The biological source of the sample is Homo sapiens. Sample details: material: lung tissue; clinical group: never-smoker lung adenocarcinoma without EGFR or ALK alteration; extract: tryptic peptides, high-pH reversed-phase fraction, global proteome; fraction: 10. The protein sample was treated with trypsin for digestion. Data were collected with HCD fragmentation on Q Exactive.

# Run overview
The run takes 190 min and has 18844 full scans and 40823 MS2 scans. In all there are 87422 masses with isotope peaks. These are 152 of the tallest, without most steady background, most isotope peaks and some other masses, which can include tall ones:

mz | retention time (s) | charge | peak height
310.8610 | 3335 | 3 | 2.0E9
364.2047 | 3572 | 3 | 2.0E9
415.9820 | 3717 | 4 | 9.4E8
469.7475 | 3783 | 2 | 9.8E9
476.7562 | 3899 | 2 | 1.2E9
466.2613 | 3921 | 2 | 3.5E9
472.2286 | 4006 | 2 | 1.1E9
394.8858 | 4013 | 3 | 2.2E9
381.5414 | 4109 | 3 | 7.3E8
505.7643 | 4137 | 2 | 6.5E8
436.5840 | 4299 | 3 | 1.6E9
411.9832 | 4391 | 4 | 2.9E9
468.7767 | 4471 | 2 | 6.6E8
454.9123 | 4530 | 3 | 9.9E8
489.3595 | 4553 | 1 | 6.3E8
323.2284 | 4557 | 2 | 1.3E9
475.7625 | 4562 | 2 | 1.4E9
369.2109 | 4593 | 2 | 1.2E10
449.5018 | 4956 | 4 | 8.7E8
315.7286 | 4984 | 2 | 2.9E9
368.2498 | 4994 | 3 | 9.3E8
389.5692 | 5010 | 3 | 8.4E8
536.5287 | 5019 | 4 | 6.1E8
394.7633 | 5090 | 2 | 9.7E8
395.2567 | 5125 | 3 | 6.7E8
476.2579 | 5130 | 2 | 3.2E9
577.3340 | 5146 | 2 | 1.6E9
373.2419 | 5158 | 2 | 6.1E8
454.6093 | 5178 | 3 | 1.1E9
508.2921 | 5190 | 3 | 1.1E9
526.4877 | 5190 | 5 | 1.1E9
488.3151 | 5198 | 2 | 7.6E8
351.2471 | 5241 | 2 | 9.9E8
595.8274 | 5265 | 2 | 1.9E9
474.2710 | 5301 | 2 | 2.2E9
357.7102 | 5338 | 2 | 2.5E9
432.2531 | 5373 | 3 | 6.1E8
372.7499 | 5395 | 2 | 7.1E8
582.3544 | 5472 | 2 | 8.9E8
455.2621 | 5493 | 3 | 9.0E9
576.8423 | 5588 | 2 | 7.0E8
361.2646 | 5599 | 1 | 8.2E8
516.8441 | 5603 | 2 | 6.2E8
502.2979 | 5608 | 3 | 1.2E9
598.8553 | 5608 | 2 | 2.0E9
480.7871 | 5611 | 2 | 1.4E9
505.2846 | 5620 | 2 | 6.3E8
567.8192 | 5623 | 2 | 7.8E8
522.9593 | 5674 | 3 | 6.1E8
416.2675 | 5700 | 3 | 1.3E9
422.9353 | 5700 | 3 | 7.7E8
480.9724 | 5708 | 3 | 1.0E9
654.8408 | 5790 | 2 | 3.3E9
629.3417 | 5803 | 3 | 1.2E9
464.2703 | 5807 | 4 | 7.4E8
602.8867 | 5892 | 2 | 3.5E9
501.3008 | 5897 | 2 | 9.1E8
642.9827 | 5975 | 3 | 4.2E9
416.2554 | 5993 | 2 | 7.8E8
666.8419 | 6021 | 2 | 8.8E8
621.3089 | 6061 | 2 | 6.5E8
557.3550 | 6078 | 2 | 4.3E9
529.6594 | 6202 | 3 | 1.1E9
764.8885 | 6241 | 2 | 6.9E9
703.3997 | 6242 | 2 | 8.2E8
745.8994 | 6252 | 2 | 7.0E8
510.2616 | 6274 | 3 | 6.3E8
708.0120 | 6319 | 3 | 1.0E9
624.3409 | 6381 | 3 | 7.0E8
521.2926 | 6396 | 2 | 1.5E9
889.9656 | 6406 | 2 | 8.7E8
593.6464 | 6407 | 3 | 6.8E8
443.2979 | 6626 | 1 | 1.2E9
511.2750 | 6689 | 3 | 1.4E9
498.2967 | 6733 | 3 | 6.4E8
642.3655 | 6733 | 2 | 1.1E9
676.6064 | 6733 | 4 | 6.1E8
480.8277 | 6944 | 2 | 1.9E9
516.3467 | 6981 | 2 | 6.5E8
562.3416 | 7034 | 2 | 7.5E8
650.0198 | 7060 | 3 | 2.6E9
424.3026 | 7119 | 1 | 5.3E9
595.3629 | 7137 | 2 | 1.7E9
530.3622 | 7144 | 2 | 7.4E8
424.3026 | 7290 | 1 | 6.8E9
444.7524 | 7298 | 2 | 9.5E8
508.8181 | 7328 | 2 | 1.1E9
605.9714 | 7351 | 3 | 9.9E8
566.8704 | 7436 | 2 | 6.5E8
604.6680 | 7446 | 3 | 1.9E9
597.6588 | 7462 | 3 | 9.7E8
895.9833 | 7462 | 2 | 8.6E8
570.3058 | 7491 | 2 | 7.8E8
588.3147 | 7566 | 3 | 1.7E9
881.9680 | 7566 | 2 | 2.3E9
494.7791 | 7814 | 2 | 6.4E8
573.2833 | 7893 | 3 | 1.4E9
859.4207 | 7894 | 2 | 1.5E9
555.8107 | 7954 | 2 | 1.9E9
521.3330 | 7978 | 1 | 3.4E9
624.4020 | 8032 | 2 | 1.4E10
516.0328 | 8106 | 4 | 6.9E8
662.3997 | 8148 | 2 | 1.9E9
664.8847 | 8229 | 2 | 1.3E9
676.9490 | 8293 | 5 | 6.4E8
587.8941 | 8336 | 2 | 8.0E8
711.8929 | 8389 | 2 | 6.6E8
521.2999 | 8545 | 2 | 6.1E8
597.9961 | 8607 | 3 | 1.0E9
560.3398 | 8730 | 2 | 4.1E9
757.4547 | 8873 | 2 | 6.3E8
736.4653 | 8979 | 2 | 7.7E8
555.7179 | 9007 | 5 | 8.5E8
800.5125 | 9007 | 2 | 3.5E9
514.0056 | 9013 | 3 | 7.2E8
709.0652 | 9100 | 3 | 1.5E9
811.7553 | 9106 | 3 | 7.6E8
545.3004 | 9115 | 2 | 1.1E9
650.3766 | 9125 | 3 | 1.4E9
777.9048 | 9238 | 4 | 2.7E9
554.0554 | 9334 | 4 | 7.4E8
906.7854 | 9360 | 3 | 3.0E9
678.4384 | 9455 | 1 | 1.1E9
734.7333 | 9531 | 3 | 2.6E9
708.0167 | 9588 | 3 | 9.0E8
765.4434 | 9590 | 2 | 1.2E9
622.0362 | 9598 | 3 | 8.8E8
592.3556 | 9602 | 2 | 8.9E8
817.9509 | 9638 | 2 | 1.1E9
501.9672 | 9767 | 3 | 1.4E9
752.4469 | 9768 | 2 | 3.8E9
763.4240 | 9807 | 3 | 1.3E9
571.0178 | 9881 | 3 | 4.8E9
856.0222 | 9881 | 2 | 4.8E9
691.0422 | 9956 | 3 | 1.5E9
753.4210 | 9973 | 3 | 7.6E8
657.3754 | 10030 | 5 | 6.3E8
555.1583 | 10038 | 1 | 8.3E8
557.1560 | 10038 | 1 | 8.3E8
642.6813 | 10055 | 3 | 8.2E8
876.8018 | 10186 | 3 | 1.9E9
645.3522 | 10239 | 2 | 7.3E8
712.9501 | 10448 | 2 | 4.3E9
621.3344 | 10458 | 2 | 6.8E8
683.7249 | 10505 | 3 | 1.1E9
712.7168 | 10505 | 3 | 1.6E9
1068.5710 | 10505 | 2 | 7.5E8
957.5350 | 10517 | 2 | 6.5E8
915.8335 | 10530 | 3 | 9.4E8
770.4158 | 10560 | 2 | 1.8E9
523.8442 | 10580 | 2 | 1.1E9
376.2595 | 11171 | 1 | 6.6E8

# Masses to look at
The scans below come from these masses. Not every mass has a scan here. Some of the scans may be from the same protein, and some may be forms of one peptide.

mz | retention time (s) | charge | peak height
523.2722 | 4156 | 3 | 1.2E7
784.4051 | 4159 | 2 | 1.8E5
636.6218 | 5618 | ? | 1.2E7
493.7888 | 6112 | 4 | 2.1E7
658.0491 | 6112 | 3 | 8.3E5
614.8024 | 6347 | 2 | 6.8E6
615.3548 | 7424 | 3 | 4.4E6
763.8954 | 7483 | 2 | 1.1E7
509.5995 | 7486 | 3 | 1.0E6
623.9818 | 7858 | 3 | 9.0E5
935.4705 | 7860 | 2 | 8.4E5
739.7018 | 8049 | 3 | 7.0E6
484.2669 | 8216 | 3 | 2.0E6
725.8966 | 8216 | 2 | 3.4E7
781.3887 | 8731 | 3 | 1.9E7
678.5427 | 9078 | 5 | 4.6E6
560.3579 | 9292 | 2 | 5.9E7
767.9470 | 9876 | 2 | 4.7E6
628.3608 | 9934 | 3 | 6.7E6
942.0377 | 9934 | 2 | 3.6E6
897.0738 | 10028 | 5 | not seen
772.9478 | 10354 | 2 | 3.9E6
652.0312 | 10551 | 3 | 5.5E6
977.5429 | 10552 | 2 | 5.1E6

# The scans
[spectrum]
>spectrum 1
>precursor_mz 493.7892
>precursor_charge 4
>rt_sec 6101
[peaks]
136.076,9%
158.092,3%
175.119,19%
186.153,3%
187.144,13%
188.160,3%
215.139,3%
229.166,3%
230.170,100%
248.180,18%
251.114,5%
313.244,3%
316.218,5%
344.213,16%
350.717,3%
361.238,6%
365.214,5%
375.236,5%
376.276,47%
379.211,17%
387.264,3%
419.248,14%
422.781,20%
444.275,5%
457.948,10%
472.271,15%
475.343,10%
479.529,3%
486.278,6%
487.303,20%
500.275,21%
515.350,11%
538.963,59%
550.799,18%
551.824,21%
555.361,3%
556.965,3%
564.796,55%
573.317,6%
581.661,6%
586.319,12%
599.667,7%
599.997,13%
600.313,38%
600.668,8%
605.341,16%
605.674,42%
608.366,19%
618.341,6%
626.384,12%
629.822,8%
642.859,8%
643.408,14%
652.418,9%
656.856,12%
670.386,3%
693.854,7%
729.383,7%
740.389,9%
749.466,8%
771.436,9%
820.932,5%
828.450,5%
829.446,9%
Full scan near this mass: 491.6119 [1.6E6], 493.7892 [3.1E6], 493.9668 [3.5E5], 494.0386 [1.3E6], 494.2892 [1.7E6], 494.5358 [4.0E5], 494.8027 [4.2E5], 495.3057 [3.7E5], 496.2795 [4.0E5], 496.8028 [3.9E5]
Putative peptide: [TMT6plex]-NQERLEEALQRK[TMT6plex] 0.99
Protein: Laminin subunit alpha-5 (LAMA5, O15230)
Ion assignments: 230.170 is cleaved tag | 316.218 is a1 | 344.213 is b1 | 376.276 is y1 | 379.211 is b4^2 | 387.264 is y4^2 | 422.781 is y5^2 | 444.275 is a2 | 457.948 is y9^3 | 472.271 is b2 | 487.303 is y6^2 | 500.275 is b6^2 | 515.350 is y2-NH3 | 551.824 is y7^2 | 564.796 is b7^2 | 573.317 is a3 | 600.313 is b8^2 | 608.366 is y8^2 | 643.408 is y3-NH3 | 656.856 is b9^2 | 740.389 is b4-NH3

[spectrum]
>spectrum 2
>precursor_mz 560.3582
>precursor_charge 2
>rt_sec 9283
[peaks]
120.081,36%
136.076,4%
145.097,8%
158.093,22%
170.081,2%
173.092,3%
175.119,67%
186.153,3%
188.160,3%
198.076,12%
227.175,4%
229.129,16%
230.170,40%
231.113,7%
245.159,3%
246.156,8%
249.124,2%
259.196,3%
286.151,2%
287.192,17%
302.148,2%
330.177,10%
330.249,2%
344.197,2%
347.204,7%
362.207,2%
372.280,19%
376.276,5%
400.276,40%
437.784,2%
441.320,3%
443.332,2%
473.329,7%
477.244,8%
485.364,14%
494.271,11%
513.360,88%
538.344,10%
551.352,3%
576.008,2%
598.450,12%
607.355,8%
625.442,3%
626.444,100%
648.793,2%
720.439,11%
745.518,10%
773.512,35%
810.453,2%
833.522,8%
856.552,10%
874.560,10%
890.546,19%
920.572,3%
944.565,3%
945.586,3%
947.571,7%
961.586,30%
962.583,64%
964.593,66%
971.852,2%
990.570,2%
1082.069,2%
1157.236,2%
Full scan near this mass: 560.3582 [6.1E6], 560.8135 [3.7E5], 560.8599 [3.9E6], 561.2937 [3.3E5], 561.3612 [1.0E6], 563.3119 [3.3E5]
Putative peptide: [TMT6plex]-GLLLFTAR 0.99
Protein: Laminin subunit alpha-5 (LAMA5, O15230)
Ion assignments: 120.081 is imm(F) | 145.097 is internal TA-CO | 158.093 is y1-NH3 | 173.092 is internal TA | 175.119 is y1 | 227.175 is internal LL | 229.129 is y2-NH3 | 230.170 is cleaved tag | 231.113 is internal FT-H2O | 246.156 is y2 | 249.124 is internal FT | 259.196 is a1 | 287.192 is b1 | 330.177 is y3-NH3 | 344.197 is internal LFT-H2O | 347.204 is y3 | 362.207 is internal LFT | 372.280 is a2 | 400.276 is b2 | 477.244 is y4-NH3 | 485.364 is a3 | 494.271 is y4 | 513.360 is b3 | 551.352 is p-H2O^2 | 598.450 is a4 | 607.355 is y5 | 626.444 is b4 | 720.439 is y6 | 745.518 is a5 | 773.512 is b5 | 833.522 is y7 | 856.552 is b6-H2O | 874.560 is b6

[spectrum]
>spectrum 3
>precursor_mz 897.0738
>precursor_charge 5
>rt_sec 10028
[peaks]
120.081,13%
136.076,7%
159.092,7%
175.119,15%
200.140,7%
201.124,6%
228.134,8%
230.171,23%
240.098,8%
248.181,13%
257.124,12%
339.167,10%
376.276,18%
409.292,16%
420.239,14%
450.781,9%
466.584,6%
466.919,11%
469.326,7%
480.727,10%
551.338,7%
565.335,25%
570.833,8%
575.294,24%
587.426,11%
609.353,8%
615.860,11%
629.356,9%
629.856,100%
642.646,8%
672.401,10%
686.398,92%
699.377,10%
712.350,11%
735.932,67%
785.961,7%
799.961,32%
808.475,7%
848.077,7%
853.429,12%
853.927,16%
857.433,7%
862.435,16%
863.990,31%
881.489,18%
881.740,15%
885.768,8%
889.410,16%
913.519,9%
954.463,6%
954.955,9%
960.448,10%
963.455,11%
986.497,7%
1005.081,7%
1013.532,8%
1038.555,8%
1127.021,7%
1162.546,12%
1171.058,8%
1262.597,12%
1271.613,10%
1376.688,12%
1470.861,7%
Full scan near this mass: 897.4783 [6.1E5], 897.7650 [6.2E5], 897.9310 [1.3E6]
Putative peptide: [TMT6plex]-K[TMT6plex]PSETQELVQQVLSLATQDSDNPDLRDRGYIYWR via the M+2 peak 0.90
Protein: AP-2 complex subunit beta (AP2B1, P63010)
Ion assignments: 136.076 is imm(Y) | 159.092 is imm(W) | 175.119 is y1 | 200.140 is internal VQ-CO | 201.124 is internal LS | 228.134 is internal VQ | 230.171 is cleaved tag | 257.124 is internal QQ | 450.781 is b4^2 | 466.584 is y10^3 | 466.919 is y10^3 M+1 | 565.335 is b6^2 | 575.294 is y13^3 | 587.426 is b1 | 629.856 is b7^2 | 642.646 is y15^3 | 686.398 is b8^2 | 699.377 is y10^2 | 735.932 is b9^2 | 799.961 is b10^2 | 853.429 is y13-H2O^2 | 853.927 is y13-NH3^2 | 857.433 is y6 | 862.435 is y13^2 | 863.990 is b11^2 | 913.519 is b12^2 | 954.463 is y15-H2O^2 | 954.955 is y15-NH3^2 | 1013.532 is y7 | 1127.021 is y18-NH3^2 | 1162.546 is y19-NH3^2 | 1171.058 is y19^2 | 1262.597 is y21-NH3^2 | 1470.861 is b9

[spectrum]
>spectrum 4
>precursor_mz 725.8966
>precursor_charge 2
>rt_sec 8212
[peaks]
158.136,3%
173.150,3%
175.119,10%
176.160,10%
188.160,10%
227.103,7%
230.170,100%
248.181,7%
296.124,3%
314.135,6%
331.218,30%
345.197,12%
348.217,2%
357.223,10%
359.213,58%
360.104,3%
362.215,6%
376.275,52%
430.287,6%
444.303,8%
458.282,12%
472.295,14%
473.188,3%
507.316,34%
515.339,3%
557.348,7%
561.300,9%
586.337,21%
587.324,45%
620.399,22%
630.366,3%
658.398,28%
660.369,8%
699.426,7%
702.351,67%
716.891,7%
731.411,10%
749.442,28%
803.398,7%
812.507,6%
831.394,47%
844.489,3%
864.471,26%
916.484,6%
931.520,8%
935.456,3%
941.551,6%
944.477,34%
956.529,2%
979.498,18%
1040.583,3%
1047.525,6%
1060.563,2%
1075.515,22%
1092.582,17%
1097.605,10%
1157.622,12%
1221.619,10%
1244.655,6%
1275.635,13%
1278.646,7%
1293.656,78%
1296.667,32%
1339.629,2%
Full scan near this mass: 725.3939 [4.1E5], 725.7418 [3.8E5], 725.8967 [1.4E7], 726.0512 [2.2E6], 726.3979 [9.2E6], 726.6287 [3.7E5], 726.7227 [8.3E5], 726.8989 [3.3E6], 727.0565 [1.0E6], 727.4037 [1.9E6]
Putative peptide: [TMT6plex]-ELDDELMK[TMT6plex] 0.99
Protein: Ketimine reductase mu-crystallin (CRYM, Q14894)
Ion assignments: 230.170 is cleaved tag | 331.218 is a1 | 359.213 is b1 | 360.104 is internal DDE | 376.275 is y1 | 444.303 is a2 | 472.295 is b2 | 473.188 is internal LDDE | 507.316 is y2 | 587.324 is b3 | 620.399 is y3 | 702.351 is b4 | 716.891 is p-H2O^2 | 749.442 is y4 | 803.398 is a5 | 831.394 is b5 | 864.471 is y5 | 916.484 is a6 | 944.477 is b6 | 979.498 is y6 | 1047.525 is a7 | 1075.515 is b7 | 1092.582 is y7

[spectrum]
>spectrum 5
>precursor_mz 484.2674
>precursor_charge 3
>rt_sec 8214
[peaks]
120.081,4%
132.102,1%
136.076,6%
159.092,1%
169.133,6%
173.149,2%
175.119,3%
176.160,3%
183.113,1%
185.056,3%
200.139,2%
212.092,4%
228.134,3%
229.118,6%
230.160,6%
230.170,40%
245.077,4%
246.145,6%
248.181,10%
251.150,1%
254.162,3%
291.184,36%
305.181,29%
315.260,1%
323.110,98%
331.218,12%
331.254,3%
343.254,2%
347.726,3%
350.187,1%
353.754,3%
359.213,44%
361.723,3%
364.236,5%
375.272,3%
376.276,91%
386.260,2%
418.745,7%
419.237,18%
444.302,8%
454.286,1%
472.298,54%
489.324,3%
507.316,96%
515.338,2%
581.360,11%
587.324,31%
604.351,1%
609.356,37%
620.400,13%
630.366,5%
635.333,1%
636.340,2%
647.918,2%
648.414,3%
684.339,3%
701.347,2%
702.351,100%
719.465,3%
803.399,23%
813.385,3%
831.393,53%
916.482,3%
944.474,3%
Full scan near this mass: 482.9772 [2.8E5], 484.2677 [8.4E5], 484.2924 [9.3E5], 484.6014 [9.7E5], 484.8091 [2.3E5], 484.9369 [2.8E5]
The same neutral mass as scan 4, at another charge and at about the same time. Recurring here: that scan's b2, b3, b4, b5, b6, y1, y2 and y3.
Putative peptide: [TMT6plex]-ELDDELMK[TMT6plex] 0.99
Protein: Ketimine reductase mu-crystallin (CRYM, Q14894)
Ion assignments: 229.118 is internal LD | 230.170 is cleaved tag | 245.077 is internal DE | 254.162 is y2^2 | 331.218 is a1 | 359.213 is b1 | 376.276 is y1 | 444.302 is a2 | 454.286 is b2-H2O | 472.298 is b2 | 507.316 is y2 | 587.324 is b3 | 620.400 is y3 | 684.339 is b4-H2O | 702.351 is b4 | 803.399 is a5 | 813.385 is b5-H2O | 831.393 is b5 | 916.482 is a6 | 944.474 is b6

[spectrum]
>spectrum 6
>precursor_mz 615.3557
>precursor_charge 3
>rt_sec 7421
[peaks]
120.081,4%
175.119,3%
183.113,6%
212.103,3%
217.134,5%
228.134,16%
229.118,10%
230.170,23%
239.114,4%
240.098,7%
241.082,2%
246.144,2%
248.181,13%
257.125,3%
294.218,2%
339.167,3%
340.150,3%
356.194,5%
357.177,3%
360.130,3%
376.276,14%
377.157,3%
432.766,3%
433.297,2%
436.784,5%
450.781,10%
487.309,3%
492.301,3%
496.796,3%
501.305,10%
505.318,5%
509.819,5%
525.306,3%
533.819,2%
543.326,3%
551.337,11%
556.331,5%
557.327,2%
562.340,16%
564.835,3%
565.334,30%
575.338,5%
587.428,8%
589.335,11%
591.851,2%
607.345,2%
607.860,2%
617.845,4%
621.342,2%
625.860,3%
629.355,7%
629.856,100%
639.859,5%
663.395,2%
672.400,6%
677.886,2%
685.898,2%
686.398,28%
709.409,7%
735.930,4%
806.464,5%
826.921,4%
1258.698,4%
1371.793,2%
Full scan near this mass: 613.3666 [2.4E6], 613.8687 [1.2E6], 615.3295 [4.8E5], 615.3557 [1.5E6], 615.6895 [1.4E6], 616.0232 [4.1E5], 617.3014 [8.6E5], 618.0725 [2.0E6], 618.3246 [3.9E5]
Putative peptide: [TMT6plex]-K[TMT6plex]PSETQELVQQV 0.99
Protein: AP-2 complex subunit beta (AP2B1, P63010)
Ion assignments: 228.134 is y2-H2O | 229.118 is y2-NH3 | 230.170 is cleaved tag | 246.144 is y2 | 257.125 is internal QQ | 294.218 is b1^2 | 356.194 is y3-H2O | 357.177 is y3-NH3 | 450.781 is b4^2 | 492.301 is b5-H2O^2 | 501.305 is b5^2 | 556.331 is b6-H2O^2 | 565.334 is b6^2 | 587.428 is b1 | 621.342 is b7-NH3^2 | 629.856 is b7^2 | 677.886 is b8-NH3^2 | 686.398 is b8^2 | 735.930 is b9^2 | 1258.698 is b7 | 1371.793 is b8

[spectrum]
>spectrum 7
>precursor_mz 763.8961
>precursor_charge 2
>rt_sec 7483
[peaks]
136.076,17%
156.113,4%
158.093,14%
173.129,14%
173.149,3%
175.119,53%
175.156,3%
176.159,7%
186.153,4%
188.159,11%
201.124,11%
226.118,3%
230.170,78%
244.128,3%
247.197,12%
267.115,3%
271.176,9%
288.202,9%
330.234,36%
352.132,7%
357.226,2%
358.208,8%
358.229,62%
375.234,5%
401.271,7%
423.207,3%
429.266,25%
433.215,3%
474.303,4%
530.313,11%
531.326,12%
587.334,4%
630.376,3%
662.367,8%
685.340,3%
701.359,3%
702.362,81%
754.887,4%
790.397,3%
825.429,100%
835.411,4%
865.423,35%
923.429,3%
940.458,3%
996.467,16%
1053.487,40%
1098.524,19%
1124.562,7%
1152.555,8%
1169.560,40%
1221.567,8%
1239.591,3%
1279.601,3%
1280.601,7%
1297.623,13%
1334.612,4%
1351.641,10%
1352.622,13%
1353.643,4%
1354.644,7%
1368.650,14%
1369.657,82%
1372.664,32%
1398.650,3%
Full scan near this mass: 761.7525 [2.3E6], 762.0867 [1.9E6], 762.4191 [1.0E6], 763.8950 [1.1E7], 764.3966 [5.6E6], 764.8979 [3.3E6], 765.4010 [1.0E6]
Putative peptide: [TMT6plex]-QATGDYMGVSLR 0.99
Protein: Laminin subunit alpha-5 (LAMA5, O15230)
Ion assignments: 136.076 is imm(Y) | 158.093 is y1-NH3 | 173.129 is internal SL-CO | 175.119 is y1 | 201.124 is internal SL | 226.118 is internal GVS-H2O | 230.170 is cleaved tag | 244.128 is internal GVS | 271.176 is y2-NH3 | 288.202 is y2 | 330.234 is a1 | 352.132 is internal YMG | 357.226 is y3-H2O | 358.208 is y3-NH3 | 358.229 is b1 | 375.234 is y3 | 401.271 is a2 | 429.266 is b2 | 474.303 is y4 | 530.313 is b3 | 531.326 is y5 | 587.334 is b4 | 662.367 is y6 | 685.340 is b5-NH3 | 702.362 is b5 | 754.887 is p-H2O^2 | 825.429 is y7 | 865.423 is b6 | 923.429 is y8-NH3 | 940.458 is y8 | 996.467 is b7 | 1053.487 is b8 | 1098.524 is y10 | 1124.562 is a9 | 1152.555 is b9 | 1169.560 is y11 | 1221.567 is b10-H2O | 1239.591 is b10

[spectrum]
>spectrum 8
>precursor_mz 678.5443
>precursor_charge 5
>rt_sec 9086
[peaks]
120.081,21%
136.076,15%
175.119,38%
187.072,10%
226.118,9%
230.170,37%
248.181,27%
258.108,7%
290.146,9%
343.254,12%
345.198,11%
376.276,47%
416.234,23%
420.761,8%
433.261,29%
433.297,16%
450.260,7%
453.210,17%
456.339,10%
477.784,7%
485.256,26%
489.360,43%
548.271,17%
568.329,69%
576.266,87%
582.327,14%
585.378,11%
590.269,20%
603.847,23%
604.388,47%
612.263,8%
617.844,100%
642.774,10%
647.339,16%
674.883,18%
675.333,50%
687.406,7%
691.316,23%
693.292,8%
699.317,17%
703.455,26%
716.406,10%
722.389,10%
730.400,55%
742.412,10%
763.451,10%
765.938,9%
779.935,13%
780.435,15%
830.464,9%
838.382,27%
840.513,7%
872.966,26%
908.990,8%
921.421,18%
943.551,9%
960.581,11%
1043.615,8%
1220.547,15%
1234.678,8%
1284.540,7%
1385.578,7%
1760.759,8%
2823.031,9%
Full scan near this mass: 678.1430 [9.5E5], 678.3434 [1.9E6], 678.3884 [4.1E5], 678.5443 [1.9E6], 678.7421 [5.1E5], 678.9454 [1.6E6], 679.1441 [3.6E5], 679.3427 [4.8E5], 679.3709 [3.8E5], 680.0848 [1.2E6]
Putative peptide: [TMT6plex]-DAC[Carbamidomethyl]VISSDFHERDTFYIFNHVDIK[TMT6plex] via the M+2 peak 0.90
Protein: Transmembrane 9 superfamily member 2 (TM9SF2, Q99805)
Ion assignments: 120.081 is imm(F) | 136.076 is imm(Y) | 230.170 is cleaved tag | 345.198 is b1 | 376.276 is y1 | 416.234 is b2 | 420.761 is y5^2 | 477.784 is y6^2 | 489.360 is y2 | 548.271 is a3 | 576.266 is b3 | 604.388 is y3 | 647.339 is a4 | 675.333 is b4 | 703.455 is y4 | 840.513 is y5

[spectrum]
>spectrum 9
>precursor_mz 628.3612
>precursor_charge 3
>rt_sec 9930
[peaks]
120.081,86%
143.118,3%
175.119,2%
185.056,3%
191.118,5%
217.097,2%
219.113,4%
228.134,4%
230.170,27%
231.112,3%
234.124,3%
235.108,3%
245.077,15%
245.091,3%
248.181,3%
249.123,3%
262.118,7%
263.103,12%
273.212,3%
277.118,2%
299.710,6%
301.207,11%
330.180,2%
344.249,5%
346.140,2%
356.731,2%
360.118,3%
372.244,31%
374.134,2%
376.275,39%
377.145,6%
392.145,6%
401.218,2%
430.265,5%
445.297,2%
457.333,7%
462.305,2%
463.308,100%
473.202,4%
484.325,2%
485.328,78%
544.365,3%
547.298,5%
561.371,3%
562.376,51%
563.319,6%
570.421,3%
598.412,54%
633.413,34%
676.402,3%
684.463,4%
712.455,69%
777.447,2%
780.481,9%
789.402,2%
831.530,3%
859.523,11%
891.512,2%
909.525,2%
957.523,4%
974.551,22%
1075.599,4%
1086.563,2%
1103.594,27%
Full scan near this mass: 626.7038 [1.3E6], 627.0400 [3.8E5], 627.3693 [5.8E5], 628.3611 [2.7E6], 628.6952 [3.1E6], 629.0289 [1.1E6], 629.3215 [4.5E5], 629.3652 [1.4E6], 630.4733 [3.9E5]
Putative peptide: [TMT6plex]-AALLNFDEFAVSK[TMT6plex] 0.99
Protein: FH1/FH2 domain-containing protein 1 (FHOD1, Q9Y613)
Ion assignments: 120.081 is imm(F) | 191.118 is internal FA-CO | 219.113 is internal FA | 228.134 is internal LN | 230.170 is cleaved tag | 234.124 is internal NF-CO | 235.108 is internal FD-CO | 245.077 is internal DE | 249.123 is internal EF-CO | 262.118 is internal NF | 263.103 is internal FD | 273.212 is a1 | 277.118 is internal EF | 301.207 is b1 | 344.249 is a2 | 372.244 is b2 | 374.134 is internal FDE-H2O | 376.275 is y1 | 377.145 is internal NFD | 392.145 is internal FDE | 445.297 is y2-H2O | 457.333 is a3 | 463.308 is y2 | 485.328 is b3 | 544.365 is y3-H2O | 562.376 is y3 | 570.421 is a4 | 598.412 is b4 | 633.413 is y4 | 684.463 is a5 | 712.455 is b5 | 780.481 is y5 | 831.530 is a6 | 859.523 is b6 | 891.512 is y6-H2O | 909.525 is y6 | 957.523 is b7-NH3 | 974.551 is b7 | 1075.599 is a8 | 1086.563 is b8-NH3 | 1103.594 is b8

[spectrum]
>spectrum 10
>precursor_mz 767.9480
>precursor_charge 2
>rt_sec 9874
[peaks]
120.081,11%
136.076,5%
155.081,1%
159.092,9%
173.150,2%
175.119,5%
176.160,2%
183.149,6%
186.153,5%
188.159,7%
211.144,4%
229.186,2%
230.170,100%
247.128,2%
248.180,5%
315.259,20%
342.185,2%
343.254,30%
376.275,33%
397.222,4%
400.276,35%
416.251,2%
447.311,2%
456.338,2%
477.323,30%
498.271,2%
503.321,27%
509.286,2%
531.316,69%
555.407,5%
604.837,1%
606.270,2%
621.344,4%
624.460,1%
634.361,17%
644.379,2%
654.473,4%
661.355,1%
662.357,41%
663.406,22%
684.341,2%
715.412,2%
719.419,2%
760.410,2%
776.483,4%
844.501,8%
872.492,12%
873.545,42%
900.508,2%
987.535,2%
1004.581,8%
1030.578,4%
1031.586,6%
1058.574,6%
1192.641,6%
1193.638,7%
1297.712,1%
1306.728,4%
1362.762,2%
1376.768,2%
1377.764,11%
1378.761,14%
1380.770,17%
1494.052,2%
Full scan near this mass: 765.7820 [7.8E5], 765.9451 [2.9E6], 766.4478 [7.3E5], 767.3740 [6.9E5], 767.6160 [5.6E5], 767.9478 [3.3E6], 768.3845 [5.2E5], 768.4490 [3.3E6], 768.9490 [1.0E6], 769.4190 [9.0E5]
Putative peptide: [TMT6plex]-LGMMPLWTK[TMT6plex] 0.99
Protein: Large ribosomal subunit protein uL3m (MRPL3, P09001)
Ion assignments: 159.092 is imm(W) | 183.149 is internal PL-CO | 211.144 is internal PL | 230.170 is cleaved tag | 315.259 is a1 | 342.185 is internal MPL | 343.254 is b1 | 376.275 is y1 | 397.222 is internal PLW | 400.276 is b2 | 477.323 is y2 | 498.271 is internal PLWT | 503.321 is a3 | 531.316 is b3 | 634.361 is a4 | 662.357 is b4 | 663.406 is y3 | 776.483 is y4 | 844.501 is a6 | 872.492 is b6 | 873.545 is y5 | 1004.581 is y6 | 1030.578 is a7 | 1058.574 is b7 | 1192.641 is y8 | 1193.638 is y8 M+1

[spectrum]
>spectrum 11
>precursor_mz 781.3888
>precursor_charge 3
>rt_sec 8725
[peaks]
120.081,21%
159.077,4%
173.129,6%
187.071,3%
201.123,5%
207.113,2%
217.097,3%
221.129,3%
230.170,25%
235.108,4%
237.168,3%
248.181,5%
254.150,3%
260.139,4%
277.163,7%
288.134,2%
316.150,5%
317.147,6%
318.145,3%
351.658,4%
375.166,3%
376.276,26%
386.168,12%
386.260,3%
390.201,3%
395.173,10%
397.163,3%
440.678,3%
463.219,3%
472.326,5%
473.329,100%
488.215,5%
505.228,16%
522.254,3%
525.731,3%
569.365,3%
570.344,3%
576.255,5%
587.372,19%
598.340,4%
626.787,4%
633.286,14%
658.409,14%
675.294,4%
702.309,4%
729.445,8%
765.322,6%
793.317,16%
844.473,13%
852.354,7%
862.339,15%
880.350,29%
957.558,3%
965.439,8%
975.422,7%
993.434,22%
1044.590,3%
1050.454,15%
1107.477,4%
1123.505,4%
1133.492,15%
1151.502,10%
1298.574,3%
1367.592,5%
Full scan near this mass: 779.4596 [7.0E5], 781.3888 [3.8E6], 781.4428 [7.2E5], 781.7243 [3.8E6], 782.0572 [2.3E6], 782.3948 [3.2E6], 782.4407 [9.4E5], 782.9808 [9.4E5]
Putative peptide: [TMT6plex]-C[Carbamidomethyl]DQC[Carbamidomethyl]SLGTFSLDAANPK[TMT6plex] 0.99
Protein: Laminin subunit alpha-5 (LAMA5, O15230)
Ion assignments: 120.081 is imm(F) | 159.077 is internal GT | 173.129 is internal SL-CO | 187.071 is internal DA | 201.123 is internal SL | 207.113 is internal FS-CO | 217.097 is internal FS-H2O | 230.170 is cleaved tag | 235.108 is internal FS | 237.168 is y2^2 | 316.150 is internal SLD | 376.276 is y1 | 390.201 is b1 | 463.219 is internal FSLD | 473.329 is y2 | 505.228 is b2 | 569.365 is y3-H2O | 570.344 is y3-NH3 | 587.372 is y3 | 633.286 is b3 | 658.409 is y4 | 729.445 is y5 | 765.322 is a4 | 793.317 is b4 | 844.473 is y6 | 852.354 is a5 | 862.339 is b5-H2O | 880.350 is b5 | 957.558 is y7 | 965.439 is a6 | 975.422 is b6-H2O | 993.434 is b6 | 1044.590 is y8 | 1050.454 is b7 | 1123.505 is a8 | 1133.492 is b8-H2O | 1151.502 is b8 | 1298.574 is b9 | 1367.592 is b10-H2O

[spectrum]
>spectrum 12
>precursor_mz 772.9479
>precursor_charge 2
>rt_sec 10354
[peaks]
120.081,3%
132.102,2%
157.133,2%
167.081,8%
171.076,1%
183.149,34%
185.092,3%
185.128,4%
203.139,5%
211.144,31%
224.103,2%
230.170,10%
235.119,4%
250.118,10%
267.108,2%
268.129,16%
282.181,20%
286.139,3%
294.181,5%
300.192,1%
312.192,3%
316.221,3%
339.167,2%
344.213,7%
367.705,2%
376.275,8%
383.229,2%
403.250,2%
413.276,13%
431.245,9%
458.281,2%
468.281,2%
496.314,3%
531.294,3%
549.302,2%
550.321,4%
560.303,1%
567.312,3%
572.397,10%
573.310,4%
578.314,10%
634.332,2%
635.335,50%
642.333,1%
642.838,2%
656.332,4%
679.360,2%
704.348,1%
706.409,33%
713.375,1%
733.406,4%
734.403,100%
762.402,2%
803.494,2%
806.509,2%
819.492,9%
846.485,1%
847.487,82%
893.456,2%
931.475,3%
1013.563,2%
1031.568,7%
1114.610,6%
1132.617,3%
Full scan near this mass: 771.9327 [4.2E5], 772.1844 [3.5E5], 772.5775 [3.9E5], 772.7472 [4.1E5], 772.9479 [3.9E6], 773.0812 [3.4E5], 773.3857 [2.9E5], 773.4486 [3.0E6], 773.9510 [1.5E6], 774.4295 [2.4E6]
Putative peptide: [TMT6plex]-NSFGVIPSTPLAI 0.99
Protein: AP-2 complex subunit beta (AP2B1, P63010)
Ion assignments: 120.081 is imm(F) | 132.102 is y1 | 167.081 is internal PS-H2O | 183.149 is internal IP-CO | 185.092 is internal PS | 185.128 is y2-H2O | 203.139 is y2 | 211.144 is internal IP | 230.170 is cleaved tag | 268.129 is internal PST-H2O | 282.181 is internal PLA | 286.139 is internal PST | 294.181 is internal TPL-H2O | 312.192 is internal TPL | 316.221 is y3 | 344.213 is b1 | 383.229 is internal TPLA | 403.250 is a2 | 413.276 is y4 | 431.245 is b2 | 496.314 is y5-H2O | 550.321 is a3 | 560.303 is b3-H2O | 567.312 is internal PSTPLA | 578.314 is b3 | 635.335 is b4 | 706.409 is a5 | 734.403 is b5 | 819.492 is a6 | 847.487 is b6 | 1013.563 is b8-H2O | 1031.568 is b8 | 1114.610 is b9-H2O | 1132.617 is b9

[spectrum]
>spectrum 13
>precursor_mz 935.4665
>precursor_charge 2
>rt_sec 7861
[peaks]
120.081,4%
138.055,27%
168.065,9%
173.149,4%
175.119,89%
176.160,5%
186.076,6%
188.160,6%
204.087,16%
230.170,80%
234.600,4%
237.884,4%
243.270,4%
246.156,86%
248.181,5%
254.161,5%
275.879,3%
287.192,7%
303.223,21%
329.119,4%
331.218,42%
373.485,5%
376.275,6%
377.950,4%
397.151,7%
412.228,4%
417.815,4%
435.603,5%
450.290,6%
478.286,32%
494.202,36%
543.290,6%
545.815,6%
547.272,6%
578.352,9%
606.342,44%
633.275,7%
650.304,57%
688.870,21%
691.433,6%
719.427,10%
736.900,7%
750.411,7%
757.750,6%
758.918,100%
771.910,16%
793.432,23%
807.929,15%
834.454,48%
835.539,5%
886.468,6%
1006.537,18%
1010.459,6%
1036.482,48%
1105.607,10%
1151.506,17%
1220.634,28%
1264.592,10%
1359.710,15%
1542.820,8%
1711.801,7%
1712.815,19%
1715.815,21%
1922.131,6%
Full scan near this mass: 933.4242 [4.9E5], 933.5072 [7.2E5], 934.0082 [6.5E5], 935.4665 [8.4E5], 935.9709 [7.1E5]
Putative peptide: [TMT6plex]-TFQLDTAVDRPC[Trioxidation]AR 0.90
Protein: Laminin subunit alpha-5 (LAMA5, O15230)
Ion assignments: 120.081 is imm(F) | 175.119 is y1 | 230.170 is cleaved tag | 246.156 is y2 | 254.161 is internal RP | 303.223 is a1 | 331.218 is b1 | 397.151 is y3 | 450.290 is a2 | 478.286 is b2 | 494.202 is y4 | 578.352 is a3 | 606.342 is b3 | 633.275 is y5-NH3 | 650.304 is y5 | 688.870 is b10^2 | 691.433 is a4 | 719.427 is b4 | 834.454 is b5 | 1006.537 is b7 | 1036.482 is y9 | 1105.607 is b8 | 1151.506 is y10 | 1220.634 is b9 | 1264.592 is y11 | 1359.710 is b10-NH3

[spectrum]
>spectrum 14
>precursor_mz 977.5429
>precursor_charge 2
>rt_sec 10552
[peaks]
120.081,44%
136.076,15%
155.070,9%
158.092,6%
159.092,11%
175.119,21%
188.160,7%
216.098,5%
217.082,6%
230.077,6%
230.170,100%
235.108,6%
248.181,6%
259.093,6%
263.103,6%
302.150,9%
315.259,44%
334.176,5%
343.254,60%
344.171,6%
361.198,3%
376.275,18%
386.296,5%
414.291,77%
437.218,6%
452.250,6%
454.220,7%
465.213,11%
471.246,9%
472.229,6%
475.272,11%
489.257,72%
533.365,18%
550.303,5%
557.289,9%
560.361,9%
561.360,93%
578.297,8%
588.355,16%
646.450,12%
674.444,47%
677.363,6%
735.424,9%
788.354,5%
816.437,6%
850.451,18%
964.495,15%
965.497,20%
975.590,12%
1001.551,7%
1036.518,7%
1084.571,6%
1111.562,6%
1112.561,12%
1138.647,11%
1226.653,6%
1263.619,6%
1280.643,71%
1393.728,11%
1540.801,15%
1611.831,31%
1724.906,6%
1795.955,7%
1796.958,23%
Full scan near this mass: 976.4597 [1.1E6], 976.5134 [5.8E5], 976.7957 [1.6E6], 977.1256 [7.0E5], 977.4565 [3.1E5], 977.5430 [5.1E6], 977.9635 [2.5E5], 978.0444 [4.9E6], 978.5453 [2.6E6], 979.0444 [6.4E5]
Putative peptide: [TMT6plex]-IAFLPFGYLVDQWR 0.99
Protein: Angiotensin-converting enzyme (ACE, P12821)
Ion assignments: 120.081 is imm(F) | 136.076 is imm(Y) | 158.092 is y1-NH3 | 159.092 is imm(W) | 175.119 is y1 | 230.170 is cleaved tag | 302.150 is internal PFG | 315.259 is a1 | 334.176 is internal GYL | 343.254 is b1 | 344.171 is y2-NH3 | 361.198 is y2 | 386.296 is a2 | 414.291 is b2 | 465.213 is internal PFGY | 471.246 is y3-H2O | 472.229 is y3-NH3 | 489.257 is y3 | 533.365 is a3 | 561.360 is b3 | 578.297 is internal PFGYL | 646.450 is a4 | 674.444 is b4 | 677.363 is internal PFGYLV | 816.437 is y6 | 975.590 is b7 | 1036.518 is y8 | 1138.647 is b8 | 1263.619 is y10-NH3 | 1280.643 is y10 | 1393.728 is y11 | 1540.801 is y12 | 1611.831 is y13

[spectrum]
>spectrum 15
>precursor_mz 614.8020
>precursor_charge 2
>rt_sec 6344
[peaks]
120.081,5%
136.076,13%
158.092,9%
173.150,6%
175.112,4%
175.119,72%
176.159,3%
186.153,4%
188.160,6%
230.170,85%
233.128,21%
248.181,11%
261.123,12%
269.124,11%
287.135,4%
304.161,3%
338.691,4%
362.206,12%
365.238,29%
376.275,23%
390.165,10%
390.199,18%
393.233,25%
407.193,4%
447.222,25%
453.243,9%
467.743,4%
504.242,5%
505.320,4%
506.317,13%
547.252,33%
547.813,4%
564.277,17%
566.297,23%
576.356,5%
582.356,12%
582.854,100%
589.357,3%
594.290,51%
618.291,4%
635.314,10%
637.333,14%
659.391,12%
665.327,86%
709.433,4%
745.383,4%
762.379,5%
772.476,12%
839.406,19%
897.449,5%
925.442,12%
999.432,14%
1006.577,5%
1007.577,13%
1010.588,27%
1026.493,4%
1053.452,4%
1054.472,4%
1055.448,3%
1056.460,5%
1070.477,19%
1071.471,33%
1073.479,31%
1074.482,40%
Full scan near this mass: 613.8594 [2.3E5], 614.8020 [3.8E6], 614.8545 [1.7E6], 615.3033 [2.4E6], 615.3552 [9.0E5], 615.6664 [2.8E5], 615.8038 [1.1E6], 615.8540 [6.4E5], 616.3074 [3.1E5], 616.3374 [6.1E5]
Putative peptide: [TMT6plex]-C[Carbamidomethyl]GFAPYER 0.99
Protein: Large ribosomal subunit protein eL36 (RPL36, Q9Y3U8)
Ion assignments: 120.081 is imm(F) | 136.076 is imm(Y) | 158.092 is y1-NH3 | 175.119 is y1 | 230.170 is cleaved tag | 287.135 is y2-NH3 | 304.161 is y2 | 362.206 is a1 | 390.165 is internal PYE | 390.199 is b1 | 447.222 is b2 | 547.252 is y4-NH3 | 564.277 is y4 | 566.297 is a3 | 594.290 is b3 | 618.291 is y5-NH3 | 635.314 is y5 | 637.333 is a4 | 665.327 is b4 | 762.379 is b5 | 839.406 is y7 | 897.449 is a6 | 925.442 is b6

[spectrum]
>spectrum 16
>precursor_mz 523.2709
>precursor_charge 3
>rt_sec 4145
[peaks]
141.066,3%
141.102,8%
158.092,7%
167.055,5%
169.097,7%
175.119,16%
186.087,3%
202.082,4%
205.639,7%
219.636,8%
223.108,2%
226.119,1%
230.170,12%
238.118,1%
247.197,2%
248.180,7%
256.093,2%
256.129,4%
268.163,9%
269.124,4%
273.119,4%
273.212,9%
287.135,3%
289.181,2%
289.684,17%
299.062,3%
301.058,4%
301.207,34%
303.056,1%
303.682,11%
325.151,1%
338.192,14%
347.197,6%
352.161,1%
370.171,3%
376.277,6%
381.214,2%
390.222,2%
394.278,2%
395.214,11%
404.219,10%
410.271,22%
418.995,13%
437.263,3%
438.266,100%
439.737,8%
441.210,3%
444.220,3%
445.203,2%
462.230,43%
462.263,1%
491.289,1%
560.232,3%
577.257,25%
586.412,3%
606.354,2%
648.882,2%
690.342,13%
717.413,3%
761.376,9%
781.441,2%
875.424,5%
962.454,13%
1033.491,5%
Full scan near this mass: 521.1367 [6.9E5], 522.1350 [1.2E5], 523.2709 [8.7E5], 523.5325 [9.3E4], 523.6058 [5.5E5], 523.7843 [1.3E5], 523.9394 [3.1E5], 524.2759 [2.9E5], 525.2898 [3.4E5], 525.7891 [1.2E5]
Putative peptide: [TMT6plex]-AHPASNAIDGTER 0.99
Protein: Laminin subunit alpha-5 (LAMA5, O15230)
Ion assignments: 141.102 is internal PA-CO | 158.092 is y1-NH3 | 169.097 is internal PA | 175.119 is y1 | 186.087 is internal NA | 202.082 is internal SN | 219.636 is b2^2 | 223.108 is y4-NH3^2 | 230.170 is cleaved tag | 238.118 is internal PAS-H2O | 256.129 is internal PAS | 268.163 is b3^2 | 273.119 is internal ASN | 273.212 is a1 | 287.135 is y2-NH3 | 301.207 is b1 | 303.682 is b4^2 | 338.192 is b5-H2O^2 | 347.197 is b5^2 | 370.171 is internal PASN | 395.214 is b6-H2O^2 | 404.219 is b6^2 | 410.271 is a2 | 438.266 is b2 | 439.737 is b7^2 | 441.210 is internal PASNA | 444.220 is y4-H2O | 445.203 is y4-NH3 | 462.230 is y4 | 560.232 is y5-NH3 | 577.257 is y5 | 606.354 is b4 | 690.342 is y6 | 761.376 is y7 | 875.424 is y8 | 962.454 is y9 | 1033.491 is y10

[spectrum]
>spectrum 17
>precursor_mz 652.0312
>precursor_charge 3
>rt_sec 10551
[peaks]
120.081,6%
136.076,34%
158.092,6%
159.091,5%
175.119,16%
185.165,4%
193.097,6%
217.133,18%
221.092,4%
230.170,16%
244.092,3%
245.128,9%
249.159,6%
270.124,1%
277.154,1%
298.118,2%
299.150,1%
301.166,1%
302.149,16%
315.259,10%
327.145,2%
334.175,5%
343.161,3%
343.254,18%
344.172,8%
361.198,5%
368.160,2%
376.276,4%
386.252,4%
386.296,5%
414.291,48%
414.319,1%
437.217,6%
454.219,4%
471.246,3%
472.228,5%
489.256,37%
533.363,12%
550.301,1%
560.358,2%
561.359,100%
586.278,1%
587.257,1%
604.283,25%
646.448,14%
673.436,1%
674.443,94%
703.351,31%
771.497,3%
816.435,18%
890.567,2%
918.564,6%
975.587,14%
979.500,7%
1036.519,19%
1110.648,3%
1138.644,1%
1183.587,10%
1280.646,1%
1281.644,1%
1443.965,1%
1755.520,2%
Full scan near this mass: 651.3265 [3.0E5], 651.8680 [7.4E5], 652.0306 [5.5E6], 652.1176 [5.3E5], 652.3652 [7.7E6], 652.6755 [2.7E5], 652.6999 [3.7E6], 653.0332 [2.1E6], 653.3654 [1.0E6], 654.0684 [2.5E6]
Same neutral mass as scan 14, in a different charge state and at about the same time. The peaks in common include scan 14's b7, b8, y1, y2, y3, y6, y8 and y10.
Putative peptide: [TMT6plex]-IAFLPFGYLVDQWR 0.99
Protein: Angiotensin-converting enzyme (ACE, P12821)
Ion assignments: 120.081 is imm(F) | 136.076 is imm(Y) | 158.092 is y1-NH3 | 159.091 is imm(W) | 175.119 is y1 | 193.097 is internal GY-CO | 217.133 is internal PF-CO | 221.092 is internal GY | 230.170 is cleaved tag | 244.092 is internal DQ | 245.128 is internal PF | 249.159 is internal YL-CO | 277.154 is internal YL | 302.149 is internal PFG | 315.259 is a1 | 334.175 is internal GYL | 343.161 is internal VDQ | 343.254 is b1 | 344.172 is y2-NH3 | 361.198 is y2 | 368.160 is internal FGY | 386.296 is a2 | 414.291 is b2 | 471.246 is y3-H2O | 472.228 is y3-NH3 | 489.256 is y3 | 533.363 is a3 | 561.359 is b3 | 586.278 is y4-H2O | 587.257 is y4-NH3 | 604.283 is y4 | 646.448 is a4 | 674.443 is b4 | 703.351 is y5 | 771.497 is b5 | 816.435 is y6 | 890.567 is a6 | 918.564 is b6 | 975.587 is b7 | 979.500 is y7 | 1036.519 is y8 | 1110.648 is a8 | 1138.644 is b8 | 1183.587 is y9 | 1280.646 is y10 | 1281.644 is y10 M+1

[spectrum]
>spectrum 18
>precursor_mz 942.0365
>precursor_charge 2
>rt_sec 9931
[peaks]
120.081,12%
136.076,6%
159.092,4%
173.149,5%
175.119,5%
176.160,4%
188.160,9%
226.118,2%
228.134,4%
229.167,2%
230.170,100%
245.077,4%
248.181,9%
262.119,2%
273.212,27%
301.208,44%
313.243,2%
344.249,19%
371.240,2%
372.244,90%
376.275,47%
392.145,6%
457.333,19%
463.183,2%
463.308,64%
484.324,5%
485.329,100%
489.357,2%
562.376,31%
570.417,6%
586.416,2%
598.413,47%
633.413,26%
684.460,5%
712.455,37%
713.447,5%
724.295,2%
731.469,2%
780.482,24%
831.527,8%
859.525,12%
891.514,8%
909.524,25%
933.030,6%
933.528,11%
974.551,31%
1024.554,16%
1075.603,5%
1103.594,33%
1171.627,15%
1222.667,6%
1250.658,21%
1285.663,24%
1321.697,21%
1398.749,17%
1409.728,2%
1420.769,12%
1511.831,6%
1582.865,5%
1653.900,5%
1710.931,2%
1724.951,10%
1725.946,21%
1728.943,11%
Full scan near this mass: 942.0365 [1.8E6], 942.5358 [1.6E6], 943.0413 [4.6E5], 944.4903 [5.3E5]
The same neutral mass as scan 9, at another charge and at about the same time. The peaks in common include that scan's b7, b8, y1, y2, y3, y4, y5 and y6.
Putative peptide: [TMT6plex]-AALLNFDEFAVSK[TMT6plex] 0.99
Protein: FH1/FH2 domain-containing protein 1 (FHOD1, Q9Y613)
Ion assignments: 120.081 is imm(F) | 228.134 is internal LN | 230.170 is cleaved tag | 245.077 is internal DE | 262.119 is internal NF | 273.212 is a1 | 301.208 is b1 | 344.249 is a2 | 372.244 is b2 | 376.275 is y1 | 392.145 is internal FDE | 457.333 is a3 | 463.183 is internal DEFA | 463.308 is y2 | 485.329 is b3 | 562.376 is y3 | 570.417 is a4 | 598.413 is b4 | 633.413 is y4 | 684.460 is a5 | 712.455 is b5 | 780.482 is y5 | 831.527 is a6 | 859.525 is b6 | 891.514 is y6-H2O | 909.524 is y6 | 933.030 is p-H2O^2 | 933.528 is p-NH3^2 | 974.551 is b7 | 1024.554 is y7 | 1075.603 is a8 | 1103.594 is b8 | 1171.627 is y8 | 1222.667 is a9 | 1250.658 is b9 | 1285.663 is y9 | 1321.697 is b10 | 1398.749 is y10 | 1420.769 is b11 | 1511.831 is y11 | 1582.865 is y12

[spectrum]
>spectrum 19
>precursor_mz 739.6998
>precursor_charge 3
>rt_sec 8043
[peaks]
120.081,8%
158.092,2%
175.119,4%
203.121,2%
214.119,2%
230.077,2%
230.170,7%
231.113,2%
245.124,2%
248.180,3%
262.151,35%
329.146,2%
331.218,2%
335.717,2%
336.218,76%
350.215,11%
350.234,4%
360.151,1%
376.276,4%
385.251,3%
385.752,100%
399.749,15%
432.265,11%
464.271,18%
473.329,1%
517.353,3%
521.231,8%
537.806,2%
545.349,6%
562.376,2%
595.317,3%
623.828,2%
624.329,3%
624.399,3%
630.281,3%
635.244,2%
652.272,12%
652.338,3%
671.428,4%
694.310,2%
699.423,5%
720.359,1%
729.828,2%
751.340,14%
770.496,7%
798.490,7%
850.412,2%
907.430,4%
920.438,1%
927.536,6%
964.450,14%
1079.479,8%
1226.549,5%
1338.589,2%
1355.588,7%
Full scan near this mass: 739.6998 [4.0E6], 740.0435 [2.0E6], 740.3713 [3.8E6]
Putative peptide: [TMT6plex]-TTIM[Oxidation]AVEFDGGVVMGSDSR 0.90
Protein: Proteasome subunit beta type-9 (PSMB9, P28065)
Ion assignments: 120.081 is imm(F) | 158.092 is y1-NH3 | 175.119 is y1 | 214.119 is internal GGV | 230.077 is internal DGG | 230.170 is cleaved tag | 245.124 is y2-NH3 | 262.151 is y2 | 329.146 is internal DGGV | 331.218 is b1 | 360.151 is y3-NH3 | 432.265 is b2 | 517.353 is a3 | 521.231 is y5 | 545.349 is b3 | 635.244 is y6-NH3 | 652.272 is y6 | 699.423 is b5-CH4SO | 751.340 is y7 | 798.490 is b6-CH4SO | 850.412 is y8 | 907.430 is y9 | 927.536 is b7-CH4SO | 964.450 is y10 | 1079.479 is y11 | 1226.549 is y12 | 1355.588 is y13

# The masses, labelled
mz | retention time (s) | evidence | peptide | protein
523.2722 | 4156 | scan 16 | [TMT6plex]-AHPASNAIDGTER | LAMA5
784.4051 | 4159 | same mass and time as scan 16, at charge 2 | [TMT6plex]-AHPASNAIDGTER | LAMA5
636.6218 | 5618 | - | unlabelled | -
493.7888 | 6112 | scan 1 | [TMT6plex]-NQERLEEALQRK[TMT6plex] | LAMA5
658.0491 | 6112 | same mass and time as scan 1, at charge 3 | [TMT6plex]-NQERLEEALQRK[TMT6plex] | LAMA5
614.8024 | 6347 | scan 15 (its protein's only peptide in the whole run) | [TMT6plex]-C[Carbamidomethyl]GFAPYER | RPL36 (rests on one peptide)
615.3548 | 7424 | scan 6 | [TMT6plex]-K[TMT6plex]PSETQELVQQV | AP2B1
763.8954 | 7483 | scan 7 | [TMT6plex]-QATGDYMGVSLR | LAMA5
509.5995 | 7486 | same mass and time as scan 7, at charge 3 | [TMT6plex]-QATGDYMGVSLR | LAMA5
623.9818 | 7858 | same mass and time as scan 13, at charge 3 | [TMT6plex]-TFQLDTAVDRPC[Trioxidation]AR | LAMA5
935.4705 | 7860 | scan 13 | [TMT6plex]-TFQLDTAVDRPC[Trioxidation]AR | LAMA5
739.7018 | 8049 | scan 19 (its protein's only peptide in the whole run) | [TMT6plex]-TTIM[Oxidation]AVEFDGGVVMGSDSR | PSMB9 (rests on one peptide)
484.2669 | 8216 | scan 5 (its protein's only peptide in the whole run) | [TMT6plex]-ELDDELMK[TMT6plex] | CRYM (rests on one peptide)
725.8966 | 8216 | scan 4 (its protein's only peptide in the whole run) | [TMT6plex]-ELDDELMK[TMT6plex] | CRYM (rests on one peptide)
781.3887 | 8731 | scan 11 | [TMT6plex]-C[Carbamidomethyl]DQC[Carbamidomethyl]SLGTFSLDAANPK[TMT6plex] | LAMA5
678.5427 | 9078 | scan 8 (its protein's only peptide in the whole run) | [TMT6plex]-DAC[Carbamidomethyl]VISSDFHERDTFYIFNHVDIK[TMT6plex] via the M+2 peak | TM9SF2 (rests on one peptide)
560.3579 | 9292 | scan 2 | [TMT6plex]-GLLLFTAR | LAMA5
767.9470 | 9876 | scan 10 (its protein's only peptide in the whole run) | [TMT6plex]-LGMMPLWTK[TMT6plex] | MRPL3 (rests on one peptide)
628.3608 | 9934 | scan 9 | [TMT6plex]-AALLNFDEFAVSK[TMT6plex] | FHOD1
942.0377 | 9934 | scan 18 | [TMT6plex]-AALLNFDEFAVSK[TMT6plex] | FHOD1
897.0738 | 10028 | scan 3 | [TMT6plex]-K[TMT6plex]PSETQELVQQVLSLATQDSDNPDLRDRGYIYWR via the M+2 peak | AP2B1
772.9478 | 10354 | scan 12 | [TMT6plex]-NSFGVIPSTPLAI | AP2B1
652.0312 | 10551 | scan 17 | [TMT6plex]-IAFLPFGYLVDQWR | ACE
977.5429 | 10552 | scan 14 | [TMT6plex]-IAFLPFGYLVDQWR | ACE

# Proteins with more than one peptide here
- Scans 1, 2, 7, 11, 13 and 16: 6 peptides of Laminin subunit alpha-5 (LAMA5, O15230). These scans cover residues 114-126, 1607-1623, 2405-2416, 2789-2800, 2918-2931 and 3377-3384 of its 3695 residues.
- Scans 3, 6 and 12: 3 peptides of AP-2 complex subunit beta (AP2B1, P63010). These scans cover residues 495-528 and 760-772 of its 937 residues.